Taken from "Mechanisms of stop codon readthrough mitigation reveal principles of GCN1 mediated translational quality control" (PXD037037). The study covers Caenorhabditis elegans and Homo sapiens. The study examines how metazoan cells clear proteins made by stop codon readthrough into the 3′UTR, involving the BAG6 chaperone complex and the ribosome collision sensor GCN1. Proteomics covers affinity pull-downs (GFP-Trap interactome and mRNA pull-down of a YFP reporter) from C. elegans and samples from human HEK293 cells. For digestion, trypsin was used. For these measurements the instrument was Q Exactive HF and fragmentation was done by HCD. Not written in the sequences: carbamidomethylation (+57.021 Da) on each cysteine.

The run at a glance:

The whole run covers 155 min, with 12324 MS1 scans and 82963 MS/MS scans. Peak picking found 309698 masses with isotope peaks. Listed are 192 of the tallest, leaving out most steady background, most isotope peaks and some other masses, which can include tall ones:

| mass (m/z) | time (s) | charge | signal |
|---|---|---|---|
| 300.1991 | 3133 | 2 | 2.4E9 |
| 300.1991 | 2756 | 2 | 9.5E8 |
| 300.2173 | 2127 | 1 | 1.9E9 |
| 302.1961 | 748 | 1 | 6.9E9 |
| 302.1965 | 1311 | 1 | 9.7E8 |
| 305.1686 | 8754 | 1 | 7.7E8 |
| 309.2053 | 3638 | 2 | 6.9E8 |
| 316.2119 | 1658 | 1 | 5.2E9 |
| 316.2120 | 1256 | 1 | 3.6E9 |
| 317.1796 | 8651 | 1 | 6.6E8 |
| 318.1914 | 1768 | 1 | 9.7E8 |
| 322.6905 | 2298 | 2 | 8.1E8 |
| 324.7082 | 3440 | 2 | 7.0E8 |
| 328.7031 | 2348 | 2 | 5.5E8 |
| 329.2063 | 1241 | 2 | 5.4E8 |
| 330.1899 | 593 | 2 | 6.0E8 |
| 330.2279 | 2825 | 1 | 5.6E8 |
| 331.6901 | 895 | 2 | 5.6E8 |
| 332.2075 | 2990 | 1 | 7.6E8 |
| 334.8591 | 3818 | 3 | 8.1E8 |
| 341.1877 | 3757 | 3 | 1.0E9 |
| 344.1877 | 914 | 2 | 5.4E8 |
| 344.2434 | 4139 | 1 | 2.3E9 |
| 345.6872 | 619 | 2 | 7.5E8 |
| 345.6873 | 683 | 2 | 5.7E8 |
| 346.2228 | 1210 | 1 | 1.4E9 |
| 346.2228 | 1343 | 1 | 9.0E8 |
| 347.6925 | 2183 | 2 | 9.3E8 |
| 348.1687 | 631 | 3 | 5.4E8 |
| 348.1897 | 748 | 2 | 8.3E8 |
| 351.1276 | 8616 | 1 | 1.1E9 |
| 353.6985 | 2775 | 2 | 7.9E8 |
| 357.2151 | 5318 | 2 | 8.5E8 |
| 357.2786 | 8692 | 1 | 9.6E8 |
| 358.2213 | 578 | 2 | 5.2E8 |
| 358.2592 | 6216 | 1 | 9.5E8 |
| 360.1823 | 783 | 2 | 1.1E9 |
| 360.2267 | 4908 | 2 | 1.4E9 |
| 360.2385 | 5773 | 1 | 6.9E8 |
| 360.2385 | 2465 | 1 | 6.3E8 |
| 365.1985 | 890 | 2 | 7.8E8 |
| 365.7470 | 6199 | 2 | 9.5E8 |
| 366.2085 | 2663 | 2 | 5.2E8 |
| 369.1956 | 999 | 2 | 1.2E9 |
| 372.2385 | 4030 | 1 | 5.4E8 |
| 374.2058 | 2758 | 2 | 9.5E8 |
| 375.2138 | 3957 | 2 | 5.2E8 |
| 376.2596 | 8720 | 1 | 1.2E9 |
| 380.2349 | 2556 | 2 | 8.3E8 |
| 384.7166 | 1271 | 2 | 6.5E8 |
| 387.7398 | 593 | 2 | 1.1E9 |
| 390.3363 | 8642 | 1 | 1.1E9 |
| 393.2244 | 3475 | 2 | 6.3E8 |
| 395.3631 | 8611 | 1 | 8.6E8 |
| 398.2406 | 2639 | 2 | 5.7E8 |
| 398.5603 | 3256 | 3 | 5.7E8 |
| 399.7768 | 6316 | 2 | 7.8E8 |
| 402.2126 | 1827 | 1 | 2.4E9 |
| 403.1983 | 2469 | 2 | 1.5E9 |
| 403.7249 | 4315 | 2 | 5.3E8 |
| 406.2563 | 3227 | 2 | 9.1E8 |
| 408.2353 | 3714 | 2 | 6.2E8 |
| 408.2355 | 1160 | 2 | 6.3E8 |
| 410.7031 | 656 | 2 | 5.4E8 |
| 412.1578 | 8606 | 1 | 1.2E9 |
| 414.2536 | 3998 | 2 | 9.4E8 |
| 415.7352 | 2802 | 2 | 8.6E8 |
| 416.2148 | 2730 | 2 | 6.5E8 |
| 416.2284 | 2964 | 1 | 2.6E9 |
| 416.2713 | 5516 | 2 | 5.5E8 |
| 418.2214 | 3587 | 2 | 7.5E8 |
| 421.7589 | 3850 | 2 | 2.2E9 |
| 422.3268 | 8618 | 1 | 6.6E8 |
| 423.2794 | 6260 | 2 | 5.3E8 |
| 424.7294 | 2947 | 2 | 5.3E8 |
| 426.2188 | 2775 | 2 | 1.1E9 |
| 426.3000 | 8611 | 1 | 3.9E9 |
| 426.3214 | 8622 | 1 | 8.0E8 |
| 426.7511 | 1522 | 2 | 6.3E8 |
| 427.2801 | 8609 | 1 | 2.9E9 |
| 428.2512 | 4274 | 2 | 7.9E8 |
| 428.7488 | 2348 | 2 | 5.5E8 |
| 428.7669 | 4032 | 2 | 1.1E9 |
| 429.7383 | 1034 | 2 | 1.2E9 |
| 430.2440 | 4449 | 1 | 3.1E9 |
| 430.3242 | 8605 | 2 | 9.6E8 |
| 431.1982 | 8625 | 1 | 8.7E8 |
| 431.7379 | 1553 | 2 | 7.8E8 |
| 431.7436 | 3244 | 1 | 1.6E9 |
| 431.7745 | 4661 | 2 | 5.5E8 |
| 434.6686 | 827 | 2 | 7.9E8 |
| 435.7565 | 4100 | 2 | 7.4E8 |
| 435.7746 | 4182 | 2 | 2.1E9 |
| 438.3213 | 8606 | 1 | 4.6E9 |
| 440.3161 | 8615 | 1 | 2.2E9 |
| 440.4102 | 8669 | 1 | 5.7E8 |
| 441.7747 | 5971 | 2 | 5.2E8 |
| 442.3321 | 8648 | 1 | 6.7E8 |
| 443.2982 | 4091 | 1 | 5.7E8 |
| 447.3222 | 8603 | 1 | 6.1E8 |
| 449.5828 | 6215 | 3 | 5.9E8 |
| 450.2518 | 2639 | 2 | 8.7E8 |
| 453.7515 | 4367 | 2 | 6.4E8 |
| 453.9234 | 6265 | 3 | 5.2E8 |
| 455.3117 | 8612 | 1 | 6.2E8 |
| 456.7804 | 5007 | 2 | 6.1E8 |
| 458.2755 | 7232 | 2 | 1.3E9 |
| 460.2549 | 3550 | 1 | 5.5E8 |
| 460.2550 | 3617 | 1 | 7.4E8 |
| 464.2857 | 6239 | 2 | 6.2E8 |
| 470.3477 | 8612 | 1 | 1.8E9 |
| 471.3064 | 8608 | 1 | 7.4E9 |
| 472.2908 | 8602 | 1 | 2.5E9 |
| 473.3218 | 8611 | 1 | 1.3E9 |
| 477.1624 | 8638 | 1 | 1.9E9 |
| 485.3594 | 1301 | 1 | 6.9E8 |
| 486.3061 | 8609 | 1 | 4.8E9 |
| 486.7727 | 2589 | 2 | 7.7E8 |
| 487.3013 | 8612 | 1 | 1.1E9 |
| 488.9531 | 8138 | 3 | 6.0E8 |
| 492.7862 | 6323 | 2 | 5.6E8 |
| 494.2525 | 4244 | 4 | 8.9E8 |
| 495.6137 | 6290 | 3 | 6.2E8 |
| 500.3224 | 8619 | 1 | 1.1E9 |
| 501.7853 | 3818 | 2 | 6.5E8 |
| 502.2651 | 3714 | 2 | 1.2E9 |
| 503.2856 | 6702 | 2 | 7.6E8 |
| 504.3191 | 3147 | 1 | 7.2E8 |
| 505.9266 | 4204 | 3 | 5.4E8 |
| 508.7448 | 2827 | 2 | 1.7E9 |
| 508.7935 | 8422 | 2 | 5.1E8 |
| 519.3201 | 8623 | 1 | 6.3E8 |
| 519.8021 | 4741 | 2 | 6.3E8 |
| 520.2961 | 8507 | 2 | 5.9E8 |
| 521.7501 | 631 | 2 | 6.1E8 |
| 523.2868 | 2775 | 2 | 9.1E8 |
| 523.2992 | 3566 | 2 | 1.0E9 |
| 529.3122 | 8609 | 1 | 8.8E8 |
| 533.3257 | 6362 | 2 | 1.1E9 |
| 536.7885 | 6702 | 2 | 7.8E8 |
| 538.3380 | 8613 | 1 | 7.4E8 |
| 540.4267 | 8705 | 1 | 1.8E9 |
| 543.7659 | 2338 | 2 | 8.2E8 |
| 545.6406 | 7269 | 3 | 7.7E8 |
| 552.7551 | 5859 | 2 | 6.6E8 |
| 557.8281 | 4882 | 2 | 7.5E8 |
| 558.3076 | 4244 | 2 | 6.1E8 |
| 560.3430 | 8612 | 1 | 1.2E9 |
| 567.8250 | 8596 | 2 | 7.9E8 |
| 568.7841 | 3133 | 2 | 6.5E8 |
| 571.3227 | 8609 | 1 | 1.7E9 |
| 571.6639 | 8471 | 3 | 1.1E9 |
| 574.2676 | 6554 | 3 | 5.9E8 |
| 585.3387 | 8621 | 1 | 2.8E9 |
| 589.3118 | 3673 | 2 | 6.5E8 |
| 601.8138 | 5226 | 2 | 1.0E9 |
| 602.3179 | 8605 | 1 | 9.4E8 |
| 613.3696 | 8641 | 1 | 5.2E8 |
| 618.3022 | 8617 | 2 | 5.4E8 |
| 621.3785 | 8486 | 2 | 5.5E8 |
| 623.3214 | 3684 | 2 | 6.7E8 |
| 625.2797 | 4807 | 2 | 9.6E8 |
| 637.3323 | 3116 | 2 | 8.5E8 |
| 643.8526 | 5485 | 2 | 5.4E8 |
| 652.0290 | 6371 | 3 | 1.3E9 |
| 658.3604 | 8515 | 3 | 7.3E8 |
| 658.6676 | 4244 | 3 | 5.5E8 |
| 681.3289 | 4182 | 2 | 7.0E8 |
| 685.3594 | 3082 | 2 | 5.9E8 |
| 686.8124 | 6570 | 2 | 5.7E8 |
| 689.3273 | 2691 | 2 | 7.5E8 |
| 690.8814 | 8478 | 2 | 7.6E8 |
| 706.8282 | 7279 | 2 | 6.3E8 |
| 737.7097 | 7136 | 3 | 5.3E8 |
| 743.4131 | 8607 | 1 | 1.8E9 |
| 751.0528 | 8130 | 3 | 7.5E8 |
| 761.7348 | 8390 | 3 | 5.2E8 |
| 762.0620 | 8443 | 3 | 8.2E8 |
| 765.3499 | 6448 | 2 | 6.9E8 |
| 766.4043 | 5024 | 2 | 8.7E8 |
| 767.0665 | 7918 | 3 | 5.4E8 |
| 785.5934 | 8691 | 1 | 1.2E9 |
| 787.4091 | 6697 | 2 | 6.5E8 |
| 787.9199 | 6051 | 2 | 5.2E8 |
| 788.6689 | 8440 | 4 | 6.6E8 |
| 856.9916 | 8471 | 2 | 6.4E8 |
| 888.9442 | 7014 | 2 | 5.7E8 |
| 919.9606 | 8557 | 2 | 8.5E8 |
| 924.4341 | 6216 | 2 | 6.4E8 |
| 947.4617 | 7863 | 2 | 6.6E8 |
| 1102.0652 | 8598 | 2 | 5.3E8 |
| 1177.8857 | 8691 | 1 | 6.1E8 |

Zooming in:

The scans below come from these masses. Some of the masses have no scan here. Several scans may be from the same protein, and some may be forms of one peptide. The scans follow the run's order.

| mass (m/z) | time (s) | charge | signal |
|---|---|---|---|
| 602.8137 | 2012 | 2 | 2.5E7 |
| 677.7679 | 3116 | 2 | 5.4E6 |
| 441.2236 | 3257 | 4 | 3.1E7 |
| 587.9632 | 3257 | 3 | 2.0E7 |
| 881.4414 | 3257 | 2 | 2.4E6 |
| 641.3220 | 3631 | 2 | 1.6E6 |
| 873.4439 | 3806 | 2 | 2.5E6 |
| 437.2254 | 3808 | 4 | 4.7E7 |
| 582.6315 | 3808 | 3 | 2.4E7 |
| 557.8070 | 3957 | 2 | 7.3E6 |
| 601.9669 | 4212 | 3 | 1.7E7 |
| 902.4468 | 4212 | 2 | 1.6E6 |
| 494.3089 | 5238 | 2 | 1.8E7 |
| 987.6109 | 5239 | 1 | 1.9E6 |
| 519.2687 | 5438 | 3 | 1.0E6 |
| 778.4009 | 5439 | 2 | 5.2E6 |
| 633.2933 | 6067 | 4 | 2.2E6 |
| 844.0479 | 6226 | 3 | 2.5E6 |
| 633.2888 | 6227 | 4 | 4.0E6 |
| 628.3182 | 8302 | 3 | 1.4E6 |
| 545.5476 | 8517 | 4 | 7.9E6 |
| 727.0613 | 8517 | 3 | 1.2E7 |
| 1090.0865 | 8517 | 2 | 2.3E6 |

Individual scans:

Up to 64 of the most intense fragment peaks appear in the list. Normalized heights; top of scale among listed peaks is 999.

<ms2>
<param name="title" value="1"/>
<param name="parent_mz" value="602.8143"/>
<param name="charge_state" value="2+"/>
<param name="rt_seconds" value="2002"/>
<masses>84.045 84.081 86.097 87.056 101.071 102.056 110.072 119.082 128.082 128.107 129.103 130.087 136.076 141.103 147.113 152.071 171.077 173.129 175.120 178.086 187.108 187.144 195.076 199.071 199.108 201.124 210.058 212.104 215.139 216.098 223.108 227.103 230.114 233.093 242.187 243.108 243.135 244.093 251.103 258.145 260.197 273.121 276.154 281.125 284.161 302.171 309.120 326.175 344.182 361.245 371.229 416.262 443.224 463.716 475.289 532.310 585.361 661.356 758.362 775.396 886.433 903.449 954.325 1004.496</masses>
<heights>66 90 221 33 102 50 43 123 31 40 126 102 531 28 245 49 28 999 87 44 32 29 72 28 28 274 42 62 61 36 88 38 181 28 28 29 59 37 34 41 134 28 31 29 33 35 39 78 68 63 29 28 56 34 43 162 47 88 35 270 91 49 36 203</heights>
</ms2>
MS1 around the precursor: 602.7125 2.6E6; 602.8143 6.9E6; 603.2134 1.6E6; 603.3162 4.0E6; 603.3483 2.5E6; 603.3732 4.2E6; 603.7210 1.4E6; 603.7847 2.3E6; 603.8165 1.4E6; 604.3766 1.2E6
Peptide call: SITQNEGSQLK (very strong)
Identified fragments: [(147.11, "y(1)"), (260.20, "y(2)"), (475.29, "y(4)"), (532.31, "y(5)"), (661.36, "y(6)"), (775.40, "y(7)"), (903.45, "y(8)"), (1004.50, "y(9)"), (201.12, "b(2)"), (302.17, "b(3)"), (129.10, "y(1)-H2O"), (130.09, "y(1)-NH3"), (242.19, "y(2)-H2O"), (371.23, "y(3)-NH3"), (258.15, "y(5)-NH3++"), (758.36, "y(7)-NH3"), (886.43, "y(8)-NH3"), (443.22, "y(8)-H2O++"), (284.16, "b(3)-H2O"), (173.13, "a(2)"), (187.14, "IT-CO internal"), (212.10, "TQ-H2O internal"), (215.14, "IT internal"), (216.10, "SQ internal"), (230.11, "TQ internal"), (243.11, "QN internal"), (244.09, "NE internal"), (273.12, "GSQ internal"), (84.05, "immonium E-H2O"), (84.08, "immonium K-NH3"), (86.10, "immonium L/I"), (87.06, "immonium N"), (101.07, "immonium Q"), (102.06, "immonium E")]

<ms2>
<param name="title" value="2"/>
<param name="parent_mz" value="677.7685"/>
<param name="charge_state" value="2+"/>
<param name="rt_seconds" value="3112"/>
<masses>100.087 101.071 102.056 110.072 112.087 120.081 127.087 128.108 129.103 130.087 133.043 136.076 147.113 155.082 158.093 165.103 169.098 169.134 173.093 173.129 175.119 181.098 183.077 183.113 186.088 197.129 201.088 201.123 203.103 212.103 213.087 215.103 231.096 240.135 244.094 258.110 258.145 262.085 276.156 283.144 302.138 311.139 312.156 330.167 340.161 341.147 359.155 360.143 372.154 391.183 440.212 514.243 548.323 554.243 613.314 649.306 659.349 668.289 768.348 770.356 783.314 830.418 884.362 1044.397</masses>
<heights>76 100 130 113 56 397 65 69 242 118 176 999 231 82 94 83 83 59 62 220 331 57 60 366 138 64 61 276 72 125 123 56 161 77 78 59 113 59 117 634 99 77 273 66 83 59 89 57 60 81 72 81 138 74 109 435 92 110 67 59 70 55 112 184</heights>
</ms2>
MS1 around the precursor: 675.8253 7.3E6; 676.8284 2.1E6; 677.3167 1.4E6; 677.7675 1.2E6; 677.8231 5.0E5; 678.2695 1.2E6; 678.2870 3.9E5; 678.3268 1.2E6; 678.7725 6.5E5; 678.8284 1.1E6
Peptide call: YFCTDNYDEK (very strong)
Identified fragments: [(147.11, "y(1)"), (276.16, "y(2)"), (391.18, "y(3)"), (554.24, "y(4)"), (668.29, "y(5)"), (783.31, "y(6)"), (884.36, "y(7)"), (1044.40, "y(8)"), (311.14, "b(2)"), (129.10, "y(1)-H2O"), (130.09, "y(1)-NH3"), (258.15, "y(2)-H2O"), (283.14, "a(2)"), (102.06, "immonium E"), (120.08, "immonium F"), (133.04, "immonium C(cam)"), (136.08, "immonium Y")]

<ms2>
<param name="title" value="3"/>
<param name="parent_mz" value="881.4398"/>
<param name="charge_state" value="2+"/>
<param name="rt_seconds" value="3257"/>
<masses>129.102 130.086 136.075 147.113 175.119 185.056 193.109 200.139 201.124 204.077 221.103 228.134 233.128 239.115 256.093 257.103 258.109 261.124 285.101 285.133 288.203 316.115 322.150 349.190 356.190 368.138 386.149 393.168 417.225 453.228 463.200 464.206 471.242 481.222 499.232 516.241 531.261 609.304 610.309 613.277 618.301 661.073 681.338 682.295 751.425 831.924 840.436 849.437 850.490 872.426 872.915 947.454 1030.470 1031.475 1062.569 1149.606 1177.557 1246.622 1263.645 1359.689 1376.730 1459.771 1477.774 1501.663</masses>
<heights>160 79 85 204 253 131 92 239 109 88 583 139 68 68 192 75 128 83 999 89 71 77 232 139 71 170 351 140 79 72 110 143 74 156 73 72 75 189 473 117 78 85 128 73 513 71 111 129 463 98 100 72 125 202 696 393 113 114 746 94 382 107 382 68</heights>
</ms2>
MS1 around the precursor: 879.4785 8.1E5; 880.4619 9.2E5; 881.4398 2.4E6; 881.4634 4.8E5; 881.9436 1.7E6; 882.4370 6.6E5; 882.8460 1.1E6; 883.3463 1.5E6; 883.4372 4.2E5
Peptide call: M[+15.9949]HTINSPDVPSAHAIR (very strong)
Identified fragments: [(175.12, "y(1)"), (288.20, "y(2)"), (751.43, "y(7)"), (850.49, "y(8)"), (1062.57, "y(10)"), (1149.61, "y(11)"), (1263.65, "y(12)"), (1376.73, "y(13)"), (1477.77, "y(14)"), (285.10, "b(2)"), (386.15, "b(3)"), (499.23, "b(4)"), (613.28, "b(5)"), (1246.62, "y(12)-NH3"), (1359.69, "y(13)-NH3"), (1459.77, "y(14)-H2O"), (221.10, "b(2)-CH4SO"), (322.15, "b(3)-CH4SO"), (368.14, "b(3)-H2O"), (481.22, "b(4)-H2O"), (682.30, "b(6)-H2O"), (947.45, "b(9)-CH4SO"), (471.24, "a(4)"), (849.44, "parent-CH4SO++"), (872.43, "parent-H2O++"), (200.14, "IN-CO internal"), (228.13, "IN internal"), (239.12, "HT internal")]

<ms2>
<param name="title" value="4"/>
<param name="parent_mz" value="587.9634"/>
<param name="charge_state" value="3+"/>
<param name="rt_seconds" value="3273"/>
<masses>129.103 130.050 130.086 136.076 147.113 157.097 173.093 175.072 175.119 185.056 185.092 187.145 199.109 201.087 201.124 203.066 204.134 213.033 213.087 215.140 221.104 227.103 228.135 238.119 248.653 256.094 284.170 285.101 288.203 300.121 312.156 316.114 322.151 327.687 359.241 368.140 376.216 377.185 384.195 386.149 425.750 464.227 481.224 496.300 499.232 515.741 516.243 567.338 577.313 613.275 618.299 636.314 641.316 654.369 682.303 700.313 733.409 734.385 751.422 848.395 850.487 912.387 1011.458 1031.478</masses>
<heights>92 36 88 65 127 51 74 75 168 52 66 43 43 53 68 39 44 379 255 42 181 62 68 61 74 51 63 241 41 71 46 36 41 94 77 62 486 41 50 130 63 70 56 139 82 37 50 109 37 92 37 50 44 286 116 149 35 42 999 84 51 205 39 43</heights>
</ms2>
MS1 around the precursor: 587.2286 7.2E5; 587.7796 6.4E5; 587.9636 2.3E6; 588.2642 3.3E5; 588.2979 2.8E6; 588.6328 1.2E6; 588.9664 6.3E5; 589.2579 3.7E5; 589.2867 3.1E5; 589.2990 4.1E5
The same neutral mass as scan 3, at another charge and at about the same time. Shared peaks include scan 3's b(2), b(3), b(4), b(5), y(1), y(2), y(7) and y(8).
Peptide call: M[+15.9949]HTINSPDVPSAHAIR (very strong)
Identified fragments: [(175.12, "y(1)"), (288.20, "y(2)"), (359.24, "y(3)"), (496.30, "y(4)"), (248.65, "y(4)++"), (567.34, "y(5)"), (284.17, "y(5)++"), (654.37, "y(6)"), (327.69, "y(6)++"), (751.42, "y(7)"), (376.22, "y(7)++"), (850.49, "y(8)"), (425.75, "y(8)++"), (285.10, "b(2)"), (386.15, "b(3)"), (499.23, "b(4)"), (613.28, "b(5)"), (700.31, "b(6)"), (912.39, "b(8)"), (1011.46, "b(9)"), (733.41, "y(7)-H2O"), (734.39, "y(7)-NH3"), (221.10, "b(2)-CH4SO"), (322.15, "b(3)-CH4SO"), (368.14, "b(3)-H2O"), (481.22, "b(4)-H2O"), (636.31, "b(6)-CH4SO"), (682.30, "b(6)-H2O"), (848.40, "b(8)-CH4SO"), (157.10, "SP-CO internal"), (185.09, "SP internal"), (187.15, "TI-CO internal"), (213.09, "PD internal"), (215.14, "TI internal"), (228.14, "IN internal"), (300.12, "SPD internal"), (312.16, "PDV internal"), (464.23, "PSAHA internal"), (577.31, "PSAHAI internal")]

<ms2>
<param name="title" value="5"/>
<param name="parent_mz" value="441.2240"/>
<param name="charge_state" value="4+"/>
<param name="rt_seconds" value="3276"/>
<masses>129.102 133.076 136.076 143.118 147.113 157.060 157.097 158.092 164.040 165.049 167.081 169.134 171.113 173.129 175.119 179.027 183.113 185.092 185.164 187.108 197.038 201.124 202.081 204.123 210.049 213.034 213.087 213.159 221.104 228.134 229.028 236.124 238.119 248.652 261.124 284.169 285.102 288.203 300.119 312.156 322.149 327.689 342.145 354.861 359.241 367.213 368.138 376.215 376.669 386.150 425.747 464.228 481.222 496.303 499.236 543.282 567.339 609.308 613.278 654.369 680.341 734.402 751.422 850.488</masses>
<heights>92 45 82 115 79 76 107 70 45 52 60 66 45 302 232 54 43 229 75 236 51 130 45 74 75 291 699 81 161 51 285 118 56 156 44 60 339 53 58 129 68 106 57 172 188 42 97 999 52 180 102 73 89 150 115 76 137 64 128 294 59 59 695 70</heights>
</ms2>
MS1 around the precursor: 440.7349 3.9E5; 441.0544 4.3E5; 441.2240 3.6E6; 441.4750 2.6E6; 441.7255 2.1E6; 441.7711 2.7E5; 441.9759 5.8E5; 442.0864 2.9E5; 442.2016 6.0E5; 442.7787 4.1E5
Same neutral mass as scan 4, in a different charge state and at about the same time. The peaks in common include that scan's y(5), y(5)++, y(6), y(6)++, y(7), y(7)++, y(8) and y(8)++.
Peptide call: M[+15.9949]HTINSPDVPSAHAIR (very strong)
Identified fragments: [(175.12, "y(1)"), (288.20, "y(2)"), (359.24, "y(3)"), (496.30, "y(4)"), (248.65, "y(4)++"), (567.34, "y(5)"), (284.17, "y(5)++"), (654.37, "y(6)"), (327.69, "y(6)++"), (751.42, "y(7)"), (376.22, "y(7)++"), (850.49, "y(8)"), (425.75, "y(8)++"), (354.86, "y(10)+++"), (285.10, "b(2)"), (386.15, "b(3)"), (499.24, "b(4)"), (613.28, "b(5)"), (158.09, "y(1)-NH3"), (734.40, "y(7)-NH3"), (367.21, "y(7)-H2O++"), (221.10, "b(2)-CH4SO"), (322.15, "b(3)-CH4SO"), (368.14, "b(3)-H2O"), (481.22, "b(4)-H2O"), (342.15, "b(6)-NH3++"), (157.10, "SP-CO internal"), (167.08, "SP-H2O internal"), (185.09, "SP internal"), (202.08, "NS internal"), (213.09, "PD internal"), (228.13, "IN internal"), (300.12, "SPD internal"), (312.16, "PDV internal"), (464.23, "PSAHA internal")]

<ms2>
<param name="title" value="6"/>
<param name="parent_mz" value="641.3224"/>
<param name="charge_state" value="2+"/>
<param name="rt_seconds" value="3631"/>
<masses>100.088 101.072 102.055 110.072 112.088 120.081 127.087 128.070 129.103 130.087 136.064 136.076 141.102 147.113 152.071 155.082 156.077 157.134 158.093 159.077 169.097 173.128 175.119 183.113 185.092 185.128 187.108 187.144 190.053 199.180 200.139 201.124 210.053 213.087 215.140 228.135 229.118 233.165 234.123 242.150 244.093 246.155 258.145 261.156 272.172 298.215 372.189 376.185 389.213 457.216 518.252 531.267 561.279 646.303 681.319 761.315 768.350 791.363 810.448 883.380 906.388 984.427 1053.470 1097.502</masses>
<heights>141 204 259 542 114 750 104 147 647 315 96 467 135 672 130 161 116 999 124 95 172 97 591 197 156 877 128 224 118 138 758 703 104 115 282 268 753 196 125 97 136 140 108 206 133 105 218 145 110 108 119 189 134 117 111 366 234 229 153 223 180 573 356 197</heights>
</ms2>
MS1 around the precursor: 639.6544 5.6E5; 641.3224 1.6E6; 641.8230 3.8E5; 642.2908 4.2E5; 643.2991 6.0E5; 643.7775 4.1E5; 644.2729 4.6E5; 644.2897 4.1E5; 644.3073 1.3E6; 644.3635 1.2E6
Peptide call: ALITDSYEQNK (very strong)
Identified fragments: [(147.11, "y(1)"), (261.16, "y(2)"), (389.21, "y(3)"), (518.25, "y(4)"), (681.32, "y(5)"), (768.35, "y(6)"), (883.38, "y(7)"), (984.43, "y(8)"), (1097.50, "y(9)"), (185.13, "b(2)"), (298.22, "b(3)"), (129.10, "y(1)-H2O"), (130.09, "y(1)-NH3"), (372.19, "y(3)-NH3"), (157.13, "a(2)"), (101.07, "immonium Q"), (102.06, "immonium E"), (136.08, "immonium Y")]

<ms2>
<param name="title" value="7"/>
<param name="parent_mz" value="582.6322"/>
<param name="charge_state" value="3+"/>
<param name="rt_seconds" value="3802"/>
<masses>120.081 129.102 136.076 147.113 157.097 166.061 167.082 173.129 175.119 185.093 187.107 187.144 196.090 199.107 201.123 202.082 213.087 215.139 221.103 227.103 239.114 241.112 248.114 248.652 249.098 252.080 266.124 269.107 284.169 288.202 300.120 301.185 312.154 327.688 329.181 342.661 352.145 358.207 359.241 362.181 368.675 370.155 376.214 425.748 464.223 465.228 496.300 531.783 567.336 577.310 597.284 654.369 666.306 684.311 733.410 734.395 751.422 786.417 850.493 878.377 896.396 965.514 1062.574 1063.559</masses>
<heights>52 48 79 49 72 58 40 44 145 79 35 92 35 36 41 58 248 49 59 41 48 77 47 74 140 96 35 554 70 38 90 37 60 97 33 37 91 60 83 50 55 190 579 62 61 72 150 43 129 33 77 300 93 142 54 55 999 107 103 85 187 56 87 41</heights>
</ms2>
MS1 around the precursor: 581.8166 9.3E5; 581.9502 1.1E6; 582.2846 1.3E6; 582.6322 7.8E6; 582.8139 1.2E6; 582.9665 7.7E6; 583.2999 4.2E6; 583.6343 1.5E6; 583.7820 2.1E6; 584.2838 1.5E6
Relative to scan 3, this peptide measures about 15.99 Da lighter. Shared peaks include scan 3's y(1), y(2), y(7), y(8) and y(10). Shifted by that mass: scan 3's b(2) to 269.11, b(3) to 370.16, b(5) to 597.28.
Peptide call: MHTINSPDVPSAHAIR (very strong)
Identified fragments: [(175.12, "y(1)"), (288.20, "y(2)"), (359.24, "y(3)"), (496.30, "y(4)"), (248.65, "y(4)++"), (567.34, "y(5)"), (284.17, "y(5)++"), (654.37, "y(6)"), (327.69, "y(6)++"), (751.42, "y(7)"), (376.21, "y(7)++"), (850.49, "y(8)"), (425.75, "y(8)++"), (965.51, "y(9)"), (1062.57, "y(10)"), (531.78, "y(10)++"), (269.11, "b(2)"), (370.16, "b(3)"), (597.28, "b(5)"), (684.31, "b(6)"), (342.66, "b(6)++"), (896.40, "b(8)"), (733.41, "y(7)-H2O"), (734.40, "y(7)-NH3"), (352.15, "b(3)-H2O"), (465.23, "b(4)-H2O"), (666.31, "b(6)-H2O"), (878.38, "b(8)-H2O"), (241.11, "a(2)"), (157.10, "SP-CO internal"), (167.08, "SP-H2O internal"), (185.09, "SP internal"), (187.14, "TI-CO internal"), (202.08, "NS internal"), (213.09, "PD internal"), (215.14, "TI internal"), (221.10, "HT-H2O internal"), (239.11, "HT internal"), (300.12, "SPD internal"), (312.15, "PDV internal"), (329.18, "TIN internal"), (464.22, "PSAHA internal"), (577.31, "PSAHAI internal")]

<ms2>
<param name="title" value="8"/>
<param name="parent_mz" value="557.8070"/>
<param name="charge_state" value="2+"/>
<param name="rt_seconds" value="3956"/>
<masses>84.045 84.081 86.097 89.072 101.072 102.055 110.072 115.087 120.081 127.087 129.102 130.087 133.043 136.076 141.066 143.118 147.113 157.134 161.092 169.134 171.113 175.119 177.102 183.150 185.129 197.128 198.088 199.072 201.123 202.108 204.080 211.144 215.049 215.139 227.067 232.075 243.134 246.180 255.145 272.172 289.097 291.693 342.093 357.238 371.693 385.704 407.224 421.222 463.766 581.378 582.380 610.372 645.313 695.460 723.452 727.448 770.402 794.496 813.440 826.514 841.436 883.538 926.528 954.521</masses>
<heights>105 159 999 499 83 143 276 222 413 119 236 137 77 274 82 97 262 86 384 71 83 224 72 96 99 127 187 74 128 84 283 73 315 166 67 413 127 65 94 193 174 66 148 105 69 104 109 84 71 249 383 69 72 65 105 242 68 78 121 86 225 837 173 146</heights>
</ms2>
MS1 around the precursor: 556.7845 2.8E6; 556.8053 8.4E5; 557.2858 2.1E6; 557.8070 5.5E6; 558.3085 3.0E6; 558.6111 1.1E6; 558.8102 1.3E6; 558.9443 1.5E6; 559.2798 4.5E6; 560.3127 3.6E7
Peptide call: ACGVTRPVIAA (very strong)
Identified fragments: [(161.09, "y(2)"), (727.45, "y(7)"), (826.51, "y(8)"), (883.54, "y(9)"), (232.08, "b(2)"), (289.10, "b(3)"), (645.31, "b(6)"), (841.44, "b(8)"), (421.22, "b(8)++"), (954.52, "b(9)"), (204.08, "a(2)"), (813.44, "a(8)"), (926.53, "a(9)"), (86.10, "immonium L/I"), (133.04, "immonium C(cam)")]

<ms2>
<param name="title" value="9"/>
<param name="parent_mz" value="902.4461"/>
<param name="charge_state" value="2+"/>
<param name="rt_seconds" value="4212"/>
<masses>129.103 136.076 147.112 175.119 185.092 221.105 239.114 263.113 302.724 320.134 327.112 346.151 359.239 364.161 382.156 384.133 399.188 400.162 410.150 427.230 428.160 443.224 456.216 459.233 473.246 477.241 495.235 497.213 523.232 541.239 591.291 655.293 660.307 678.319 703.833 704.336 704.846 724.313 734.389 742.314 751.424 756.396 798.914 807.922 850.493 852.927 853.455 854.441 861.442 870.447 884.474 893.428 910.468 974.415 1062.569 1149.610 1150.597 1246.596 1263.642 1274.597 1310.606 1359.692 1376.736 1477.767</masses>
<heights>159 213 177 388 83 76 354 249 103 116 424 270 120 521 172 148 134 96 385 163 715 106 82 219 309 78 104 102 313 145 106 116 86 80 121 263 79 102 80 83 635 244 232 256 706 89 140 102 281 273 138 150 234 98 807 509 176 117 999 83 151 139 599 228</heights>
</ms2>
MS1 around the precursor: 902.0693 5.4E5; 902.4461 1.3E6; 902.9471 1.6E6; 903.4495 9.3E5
Against scan 4, this peptide measures about 42.01 Da heavier. Recurring here: scan 4's y(1), y(3), y(7) and y(8). Moved by the same mass: scan 4's b(2) to 327.11, b(3) to 428.16, b(4) to 541.24, b(5) to 655.29, b(6) to 742.31.
Peptide call: [+42.0106]-M[+15.9949]HTINSPDVPSAHAIR (very strong)
Identified fragments: [(175.12, "y(1)"), (359.24, "y(3)"), (751.42, "y(7)"), (850.49, "y(8)"), (1062.57, "y(10)"), (1149.61, "y(11)"), (1263.64, "y(12)"), (1376.74, "y(13)"), (1477.77, "y(14)"), (807.92, "y(15)++"), (327.11, "b(2)"), (428.16, "b(3)"), (541.24, "b(4)"), (655.29, "b(5)"), (742.31, "b(6)"), (734.39, "y(7)-NH3"), (1246.60, "y(12)-NH3"), (1359.69, "y(13)-NH3"), (798.91, "y(15)-H2O++"), (263.11, "b(2)-CH4SO"), (364.16, "b(3)-CH4SO"), (410.15, "b(3)-H2O"), (523.23, "b(4)-H2O"), (591.29, "b(5)-CH4SO"), (678.32, "b(6)-CH4SO"), (724.31, "b(6)-H2O"), (400.16, "a(3)"), (870.45, "parent-CH4SO++"), (893.43, "parent-H2O++"), (185.09, "SP internal"), (221.11, "HT-H2O internal"), (239.11, "HT internal"), (399.19, "SPDV internal")]

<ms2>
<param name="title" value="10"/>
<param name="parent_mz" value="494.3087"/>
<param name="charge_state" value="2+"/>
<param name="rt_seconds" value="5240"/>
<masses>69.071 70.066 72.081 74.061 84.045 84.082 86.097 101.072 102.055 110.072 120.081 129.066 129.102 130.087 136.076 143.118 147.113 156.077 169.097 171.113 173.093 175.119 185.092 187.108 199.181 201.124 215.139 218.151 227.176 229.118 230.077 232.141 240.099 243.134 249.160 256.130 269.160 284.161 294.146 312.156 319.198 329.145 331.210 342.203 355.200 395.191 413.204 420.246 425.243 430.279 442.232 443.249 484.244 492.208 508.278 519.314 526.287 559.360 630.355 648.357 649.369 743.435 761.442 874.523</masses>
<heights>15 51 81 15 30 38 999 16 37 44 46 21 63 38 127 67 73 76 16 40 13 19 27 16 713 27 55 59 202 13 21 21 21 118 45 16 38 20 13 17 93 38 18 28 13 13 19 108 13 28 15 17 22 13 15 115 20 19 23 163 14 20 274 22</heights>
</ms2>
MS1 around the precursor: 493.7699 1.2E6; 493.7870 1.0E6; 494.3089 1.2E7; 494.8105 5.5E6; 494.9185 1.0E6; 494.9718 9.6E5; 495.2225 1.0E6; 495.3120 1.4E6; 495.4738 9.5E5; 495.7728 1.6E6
Peptide call: LIIEVTTAK (very strong)
Identified fragments: [(147.11, "y(1)"), (218.15, "y(2)"), (319.20, "y(3)"), (420.25, "y(4)"), (519.31, "y(5)"), (648.36, "y(6)"), (761.44, "y(7)"), (874.52, "y(8)"), (227.18, "b(2)"), (129.10, "y(1)-H2O"), (130.09, "y(1)-NH3"), (201.12, "y(2)-NH3"), (743.44, "y(7)-H2O"), (199.18, "a(2)"), (173.09, "TA internal"), (215.14, "IE-CO internal"), (229.12, "EV internal"), (243.13, "IE internal"), (342.20, "IEV internal"), (443.25, "IEVT internal"), (72.08, "immonium V"), (74.06, "immonium T"), (84.05, "immonium E-H2O"), (84.08, "immonium K-NH3"), (86.10, "immonium L/I"), (102.06, "immonium E")]

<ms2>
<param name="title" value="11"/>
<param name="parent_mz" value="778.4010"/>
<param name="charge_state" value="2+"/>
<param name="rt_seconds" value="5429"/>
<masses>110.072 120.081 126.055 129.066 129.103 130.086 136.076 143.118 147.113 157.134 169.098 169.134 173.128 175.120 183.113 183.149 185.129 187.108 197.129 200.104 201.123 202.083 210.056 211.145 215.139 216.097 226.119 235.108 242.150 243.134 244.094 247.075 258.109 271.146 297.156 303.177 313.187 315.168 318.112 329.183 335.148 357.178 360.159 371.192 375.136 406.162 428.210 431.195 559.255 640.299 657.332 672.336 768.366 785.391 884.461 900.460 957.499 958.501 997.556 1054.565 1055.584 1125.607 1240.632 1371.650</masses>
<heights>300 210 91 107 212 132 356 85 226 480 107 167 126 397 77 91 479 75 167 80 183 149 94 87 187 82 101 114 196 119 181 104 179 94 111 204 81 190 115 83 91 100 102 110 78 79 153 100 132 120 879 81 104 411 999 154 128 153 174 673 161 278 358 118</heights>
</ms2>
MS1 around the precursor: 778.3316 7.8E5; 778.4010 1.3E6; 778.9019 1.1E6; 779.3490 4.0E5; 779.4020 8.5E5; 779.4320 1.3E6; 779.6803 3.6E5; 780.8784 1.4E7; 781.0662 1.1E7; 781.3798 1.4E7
Peptide call: ALMDAGIVQPQEQR (very strong)
Identified fragments: [(175.12, "y(1)"), (303.18, "y(2)"), (657.33, "y(5)"), (785.39, "y(6)"), (884.46, "y(7)"), (997.56, "y(8)"), (1054.57, "y(9)"), (1125.61, "y(10)"), (1240.63, "y(11)"), (185.13, "b(2)"), (431.20, "b(4)"), (559.26, "b(6)"), (672.34, "b(7)"), (640.30, "y(5)-NH3"), (768.37, "y(6)-NH3"), (157.13, "a(2)"), (129.07, "AG internal"), (226.12, "QP internal"), (242.15, "AGI internal"), (244.09, "DAG internal"), (247.08, "MD internal"), (258.11, "QE internal"), (318.11, "MDA internal"), (357.18, "DAGI internal"), (360.16, "LMD internal"), (375.14, "MDAG internal")]

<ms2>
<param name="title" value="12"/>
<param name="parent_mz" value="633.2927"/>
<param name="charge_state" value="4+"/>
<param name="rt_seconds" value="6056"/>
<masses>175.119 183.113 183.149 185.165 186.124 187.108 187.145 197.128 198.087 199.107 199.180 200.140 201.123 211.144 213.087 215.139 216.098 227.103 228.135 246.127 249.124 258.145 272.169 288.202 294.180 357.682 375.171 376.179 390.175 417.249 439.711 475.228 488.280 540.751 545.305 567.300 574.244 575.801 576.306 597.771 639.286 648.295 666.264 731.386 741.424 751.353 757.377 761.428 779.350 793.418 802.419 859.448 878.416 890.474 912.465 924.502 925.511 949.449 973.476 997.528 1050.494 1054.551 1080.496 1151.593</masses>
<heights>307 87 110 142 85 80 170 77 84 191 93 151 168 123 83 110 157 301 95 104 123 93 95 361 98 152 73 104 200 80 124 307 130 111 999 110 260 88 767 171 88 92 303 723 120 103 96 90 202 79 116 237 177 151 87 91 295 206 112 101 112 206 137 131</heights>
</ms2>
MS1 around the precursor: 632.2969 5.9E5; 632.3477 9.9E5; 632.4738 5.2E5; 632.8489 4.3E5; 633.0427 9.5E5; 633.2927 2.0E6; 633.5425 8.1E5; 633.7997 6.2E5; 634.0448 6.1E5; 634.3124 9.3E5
Peptide call: FEHDHIVAMNTCTNGAWGAEIR as its M+1 isotope (very strong)
Identified fragments: [(175.12, "y(1)"), (288.20, "y(2)"), (417.25, "y(3)"), (488.28, "y(4)"), (545.31, "y(5)"), (731.39, "y(6)"), (802.42, "y(7)"), (859.45, "y(8)"), (973.48, "y(9)"), (666.26, "b(5)"), (779.35, "b(6)"), (390.18, "b(6)++"), (878.42, "b(7)"), (439.71, "b(7)++"), (949.45, "b(8)"), (475.23, "b(8)++"), (1080.50, "b(9)"), (540.75, "b(9)++"), (597.77, "b(10)++"), (648.30, "b(11)++"), (357.68, "y(6)-NH3++"), (639.29, "b(11)-H2O++"), (249.12, "a(2)"), (751.35, "a(6)"), (198.09, "NT-H2O internal"), (216.10, "NT internal")]

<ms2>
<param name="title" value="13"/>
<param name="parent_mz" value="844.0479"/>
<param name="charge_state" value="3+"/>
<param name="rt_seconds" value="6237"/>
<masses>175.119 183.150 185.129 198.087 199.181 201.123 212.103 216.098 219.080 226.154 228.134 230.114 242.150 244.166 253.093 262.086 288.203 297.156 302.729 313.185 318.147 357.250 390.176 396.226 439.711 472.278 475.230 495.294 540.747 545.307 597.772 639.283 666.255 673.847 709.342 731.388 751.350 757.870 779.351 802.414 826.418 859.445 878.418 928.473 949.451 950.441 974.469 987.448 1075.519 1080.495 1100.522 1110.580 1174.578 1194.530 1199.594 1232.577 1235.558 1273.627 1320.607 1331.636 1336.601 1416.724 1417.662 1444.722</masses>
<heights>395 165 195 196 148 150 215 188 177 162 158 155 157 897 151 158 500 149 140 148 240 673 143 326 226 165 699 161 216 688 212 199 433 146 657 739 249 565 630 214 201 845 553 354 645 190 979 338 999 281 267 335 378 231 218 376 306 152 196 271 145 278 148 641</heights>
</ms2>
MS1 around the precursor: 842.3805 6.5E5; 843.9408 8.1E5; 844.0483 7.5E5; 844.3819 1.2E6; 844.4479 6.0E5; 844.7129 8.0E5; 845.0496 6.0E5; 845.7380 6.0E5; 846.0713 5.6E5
Peptide call: FEHDHIVAMNTCTN[+0.9840]GAWGAEIR (very strong)
Identified fragments: [(175.12, "y(1)"), (288.20, "y(2)"), (545.31, "y(5)"), (731.39, "y(6)"), (802.41, "y(7)"), (859.45, "y(8)"), (974.47, "y(9)"), (1075.52, "y(10)"), (1235.56, "y(11)"), (1336.60, "y(12)"), (666.26, "b(5)"), (779.35, "b(6)"), (390.18, "b(6)++"), (878.42, "b(7)"), (439.71, "b(7)++"), (949.45, "b(8)"), (475.23, "b(8)++"), (1080.50, "b(9)"), (540.75, "b(9)++"), (1194.53, "b(10)"), (597.77, "b(10)++"), (639.28, "b(11)-H2O++"), (751.35, "a(6)"), (198.09, "NT-H2O internal"), (216.10, "NT internal"), (253.09, "HD internal"), (262.09, "TC internal")]

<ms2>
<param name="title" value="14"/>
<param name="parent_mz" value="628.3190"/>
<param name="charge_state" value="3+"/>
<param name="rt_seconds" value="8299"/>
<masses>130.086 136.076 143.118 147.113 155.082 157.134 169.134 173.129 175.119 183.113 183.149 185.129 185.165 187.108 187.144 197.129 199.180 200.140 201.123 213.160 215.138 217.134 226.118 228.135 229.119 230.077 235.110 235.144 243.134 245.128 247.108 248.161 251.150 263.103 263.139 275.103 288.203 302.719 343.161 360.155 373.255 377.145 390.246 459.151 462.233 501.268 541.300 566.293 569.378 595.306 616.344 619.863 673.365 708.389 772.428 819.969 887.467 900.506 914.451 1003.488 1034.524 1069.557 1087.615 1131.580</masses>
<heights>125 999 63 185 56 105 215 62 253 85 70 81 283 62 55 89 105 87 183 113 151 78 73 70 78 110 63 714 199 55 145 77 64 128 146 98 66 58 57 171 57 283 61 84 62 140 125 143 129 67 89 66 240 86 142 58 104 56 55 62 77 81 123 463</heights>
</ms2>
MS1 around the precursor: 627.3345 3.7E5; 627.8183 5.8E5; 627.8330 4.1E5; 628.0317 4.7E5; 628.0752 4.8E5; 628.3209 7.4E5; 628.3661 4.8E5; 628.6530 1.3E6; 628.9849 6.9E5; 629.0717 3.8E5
Peptide call: YVFDNLPFDVGPESRK (very strong)
Identified fragments: [(147.11, "y(1)"), (390.25, "y(3)"), (616.34, "y(5)"), (673.37, "y(6)"), (772.43, "y(7)"), (887.47, "y(8)"), (1034.52, "y(9)"), (1131.58, "y(10)"), (566.29, "y(10)++"), (263.14, "b(2)"), (130.09, "y(1)-NH3"), (245.13, "b(2)-H2O"), (235.14, "a(2)"), (155.08, "GP internal"), (200.14, "NL-CO internal"), (228.14, "NL internal"), (230.08, "DN internal"), (235.11, "FD-CO internal"), (263.10, "FD internal"), (343.16, "DNL internal"), (360.16, "PFD internal"), (377.15, "FDN internal"), (136.08, "immonium Y")]

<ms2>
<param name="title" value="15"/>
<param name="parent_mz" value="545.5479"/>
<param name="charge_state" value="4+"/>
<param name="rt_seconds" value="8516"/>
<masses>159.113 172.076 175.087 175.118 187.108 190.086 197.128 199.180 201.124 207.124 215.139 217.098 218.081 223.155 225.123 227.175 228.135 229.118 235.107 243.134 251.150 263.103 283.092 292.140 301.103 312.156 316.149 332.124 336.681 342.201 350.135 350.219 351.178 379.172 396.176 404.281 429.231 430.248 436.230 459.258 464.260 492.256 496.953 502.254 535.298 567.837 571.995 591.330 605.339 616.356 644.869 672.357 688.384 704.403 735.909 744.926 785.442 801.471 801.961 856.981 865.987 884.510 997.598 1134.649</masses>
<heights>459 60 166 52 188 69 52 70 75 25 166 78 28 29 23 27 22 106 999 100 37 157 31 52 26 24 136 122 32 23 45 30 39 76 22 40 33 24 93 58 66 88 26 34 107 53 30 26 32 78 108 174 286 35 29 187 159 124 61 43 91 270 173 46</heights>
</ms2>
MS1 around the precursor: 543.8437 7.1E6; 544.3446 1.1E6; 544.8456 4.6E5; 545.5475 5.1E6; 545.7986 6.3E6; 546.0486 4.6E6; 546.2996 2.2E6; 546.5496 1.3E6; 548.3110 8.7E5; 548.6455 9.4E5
Peptide call: DFSVELLSGPHIVLHVNFR (very strong)
Identified fragments: [(175.12, "y(1)"), (436.23, "y(3)"), (535.30, "y(4)"), (672.36, "y(5)"), (336.68, "y(5)++"), (785.44, "y(6)"), (884.51, "y(7)"), (997.60, "y(8)"), (1134.65, "y(9)"), (616.36, "y(10)++"), (644.87, "y(11)++"), (430.25, "y(11)+++"), (688.38, "y(12)++"), (459.26, "y(12)+++"), (744.93, "y(13)++"), (496.95, "y(13)+++"), (801.47, "y(14)++"), (865.99, "y(15)++"), (263.10, "b(2)"), (350.14, "b(3)"), (856.98, "y(15)-H2O++"), (332.12, "b(3)-H2O"), (235.11, "a(2)"), (159.11, "SV-CO internal"), (187.11, "SV internal"), (199.18, "LL-CO internal"), (201.12, "LS internal"), (215.14, "EL-CO internal"), (223.16, "HI-CO internal"), (225.12, "EL-H2O internal"), (227.18, "LL internal"), (229.12, "VE internal"), (243.13, "EL internal"), (251.15, "HI internal"), (292.14, "GPH internal"), (316.15, "SVE internal"), (342.20, "VEL internal"), (350.22, "HIV internal"), (351.18, "HVN internal"), (379.17, "SGPH internal"), (464.26, "LHVN internal")]

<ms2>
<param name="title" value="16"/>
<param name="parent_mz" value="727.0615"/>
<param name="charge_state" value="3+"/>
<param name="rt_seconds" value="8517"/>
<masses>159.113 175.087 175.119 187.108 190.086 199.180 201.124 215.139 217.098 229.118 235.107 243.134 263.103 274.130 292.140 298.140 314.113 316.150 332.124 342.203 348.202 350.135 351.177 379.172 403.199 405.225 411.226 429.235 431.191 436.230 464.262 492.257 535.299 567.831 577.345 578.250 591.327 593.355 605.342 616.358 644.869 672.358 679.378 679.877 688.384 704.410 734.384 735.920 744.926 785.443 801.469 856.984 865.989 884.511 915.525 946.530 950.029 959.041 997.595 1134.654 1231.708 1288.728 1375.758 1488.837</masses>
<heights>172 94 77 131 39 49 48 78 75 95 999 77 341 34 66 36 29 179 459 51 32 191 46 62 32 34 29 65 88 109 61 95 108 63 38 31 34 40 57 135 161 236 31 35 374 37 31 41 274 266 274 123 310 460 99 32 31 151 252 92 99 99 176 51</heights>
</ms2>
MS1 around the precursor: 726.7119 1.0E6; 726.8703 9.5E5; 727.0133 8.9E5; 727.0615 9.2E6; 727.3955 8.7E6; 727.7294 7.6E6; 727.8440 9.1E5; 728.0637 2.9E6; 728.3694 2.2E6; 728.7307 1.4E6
The same neutral mass as scan 15, in a different charge state and at about the same time. Shared peaks include scan 15's y(8), y(9), y(10)++, y(11)++, y(12)++, y(13)++, y(14)++ and y(15)++.
Peptide call: DFSVELLSGPHIVLHVNFR (very strong)
Identified fragments: [(175.12, "y(1)"), (436.23, "y(3)"), (535.30, "y(4)"), (672.36, "y(5)"), (785.44, "y(6)"), (884.51, "y(7)"), (997.60, "y(8)"), (1134.65, "y(9)"), (567.83, "y(9)++"), (1231.71, "y(10)"), (616.36, "y(10)++"), (1288.73, "y(11)"), (644.87, "y(11)++"), (1375.76, "y(12)"), (688.38, "y(12)++"), (1488.84, "y(13)"), (744.93, "y(13)++"), (801.47, "y(14)++"), (865.99, "y(15)++"), (915.53, "y(16)++"), (959.04, "y(17)++"), (263.10, "b(2)"), (350.14, "b(3)"), (578.25, "b(5)"), (679.38, "y(12)-H2O++"), (679.88, "y(12)-NH3++"), (735.92, "y(13)-H2O++"), (856.98, "y(15)-H2O++"), (950.03, "y(17)-H2O++"), (332.12, "b(3)-H2O"), (431.19, "b(4)-H2O"), (235.11, "a(2)"), (159.11, "SV-CO internal"), (187.11, "SV internal"), (201.12, "LS internal"), (215.14, "EL-CO internal"), (229.12, "VE internal"), (243.13, "EL internal"), (292.14, "GPH internal"), (298.14, "SVE-H2O internal"), (316.15, "SVE internal"), (342.20, "VEL internal"), (348.20, "PHI internal"), (351.18, "HVN internal"), (379.17, "SGPH internal"), (405.23, "GPHI internal"), (429.24, "SVEL internal"), (464.26, "LHVN internal")]

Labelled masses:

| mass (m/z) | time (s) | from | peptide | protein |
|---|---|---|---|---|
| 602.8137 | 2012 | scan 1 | SITQNEGSQLK | snu-13 |
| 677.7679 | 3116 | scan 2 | YFCTDNYDEK | Acyltransferase 3 domain-containing protein (Q23660) |
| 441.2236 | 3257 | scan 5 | M[+15.9949]HTINSPDVPSAHAIR | lec-8 |
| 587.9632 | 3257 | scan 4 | M[+15.9949]HTINSPDVPSAHAIR | lec-8 |
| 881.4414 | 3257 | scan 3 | M[+15.9949]HTINSPDVPSAHAIR | lec-8 |
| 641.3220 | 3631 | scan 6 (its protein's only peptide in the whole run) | ALITDSYEQNK | C2H2-type domain-containing protein (Q19994) (rests on one peptide) |
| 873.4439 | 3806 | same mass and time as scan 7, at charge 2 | MHTINSPDVPSAHAIR | lec-8 |
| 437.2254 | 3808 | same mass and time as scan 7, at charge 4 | MHTINSPDVPSAHAIR | lec-8 |
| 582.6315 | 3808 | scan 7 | MHTINSPDVPSAHAIR | lec-8 |
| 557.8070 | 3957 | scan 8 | ACGVTRPVIAA | snu-13 |
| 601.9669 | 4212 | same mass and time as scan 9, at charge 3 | [+42.0106]-M[+15.9949]HTINSPDVPSAHAIR | lec-8 |
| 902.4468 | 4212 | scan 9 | [+42.0106]-M[+15.9949]HTINSPDVPSAHAIR | lec-8 |
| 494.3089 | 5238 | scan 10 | LIIEVTTAK | ain-1 |
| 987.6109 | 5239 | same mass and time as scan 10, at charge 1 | LIIEVTTAK | ain-1 |
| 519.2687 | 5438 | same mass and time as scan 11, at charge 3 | ALMDAGIVQPQEQR | ain-1 |
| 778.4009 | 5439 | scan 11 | ALMDAGIVQPQEQR | ain-1 |
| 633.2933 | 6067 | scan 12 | FEHDHIVAMNTCTNGAWGAEIR as its M+1 isotope | lec-8 |
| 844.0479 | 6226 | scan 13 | FEHDHIVAMNTCTN[+0.9840]GAWGAEIR | lec-8 |
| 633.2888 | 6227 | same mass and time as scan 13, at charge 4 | FEHDHIVAMNTCTN[+0.9840]GAWGAEIR | lec-8 |
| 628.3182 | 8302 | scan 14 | YVFDNLPFDVGPESRK | Acyltransferase 3 domain-containing protein (Q23660) |
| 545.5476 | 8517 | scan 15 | DFSVELLSGPHIVLHVNFR | lec-8 |
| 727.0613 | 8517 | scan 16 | DFSVELLSGPHIVLHVNFR | lec-8 |
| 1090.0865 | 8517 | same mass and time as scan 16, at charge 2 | DFSVELLSGPHIVLHVNFR | lec-8 |

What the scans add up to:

- Scans 1 and 8: 2 peptides of Small nuclear ribonucleoprotein associated homolog 13 (snu-13, Q21568). These scans cover residues 92-113 of its 128 residues.
- Scans 2 and 14: 2 peptides of Acyltransferase 3 domain-containing protein (CELE_ZK899.2, Q23660). These scans cover residues 8-23 and 357-366 of its 452 residues.
- Scans 3, 4, 5, 7, 9, 12, 13, 15 and 16: 3 peptides of Probable galaptin lec-8 (lec-8, Q09610). These scans cover residues 1-16 and 38-78 of its 180 residues.
- Scans 10 and 11: 2 peptides of ALG-1 INteracting protein (ain-1, Q17740). These scans cover residues 593-601 and 614-627 of its 641 residues.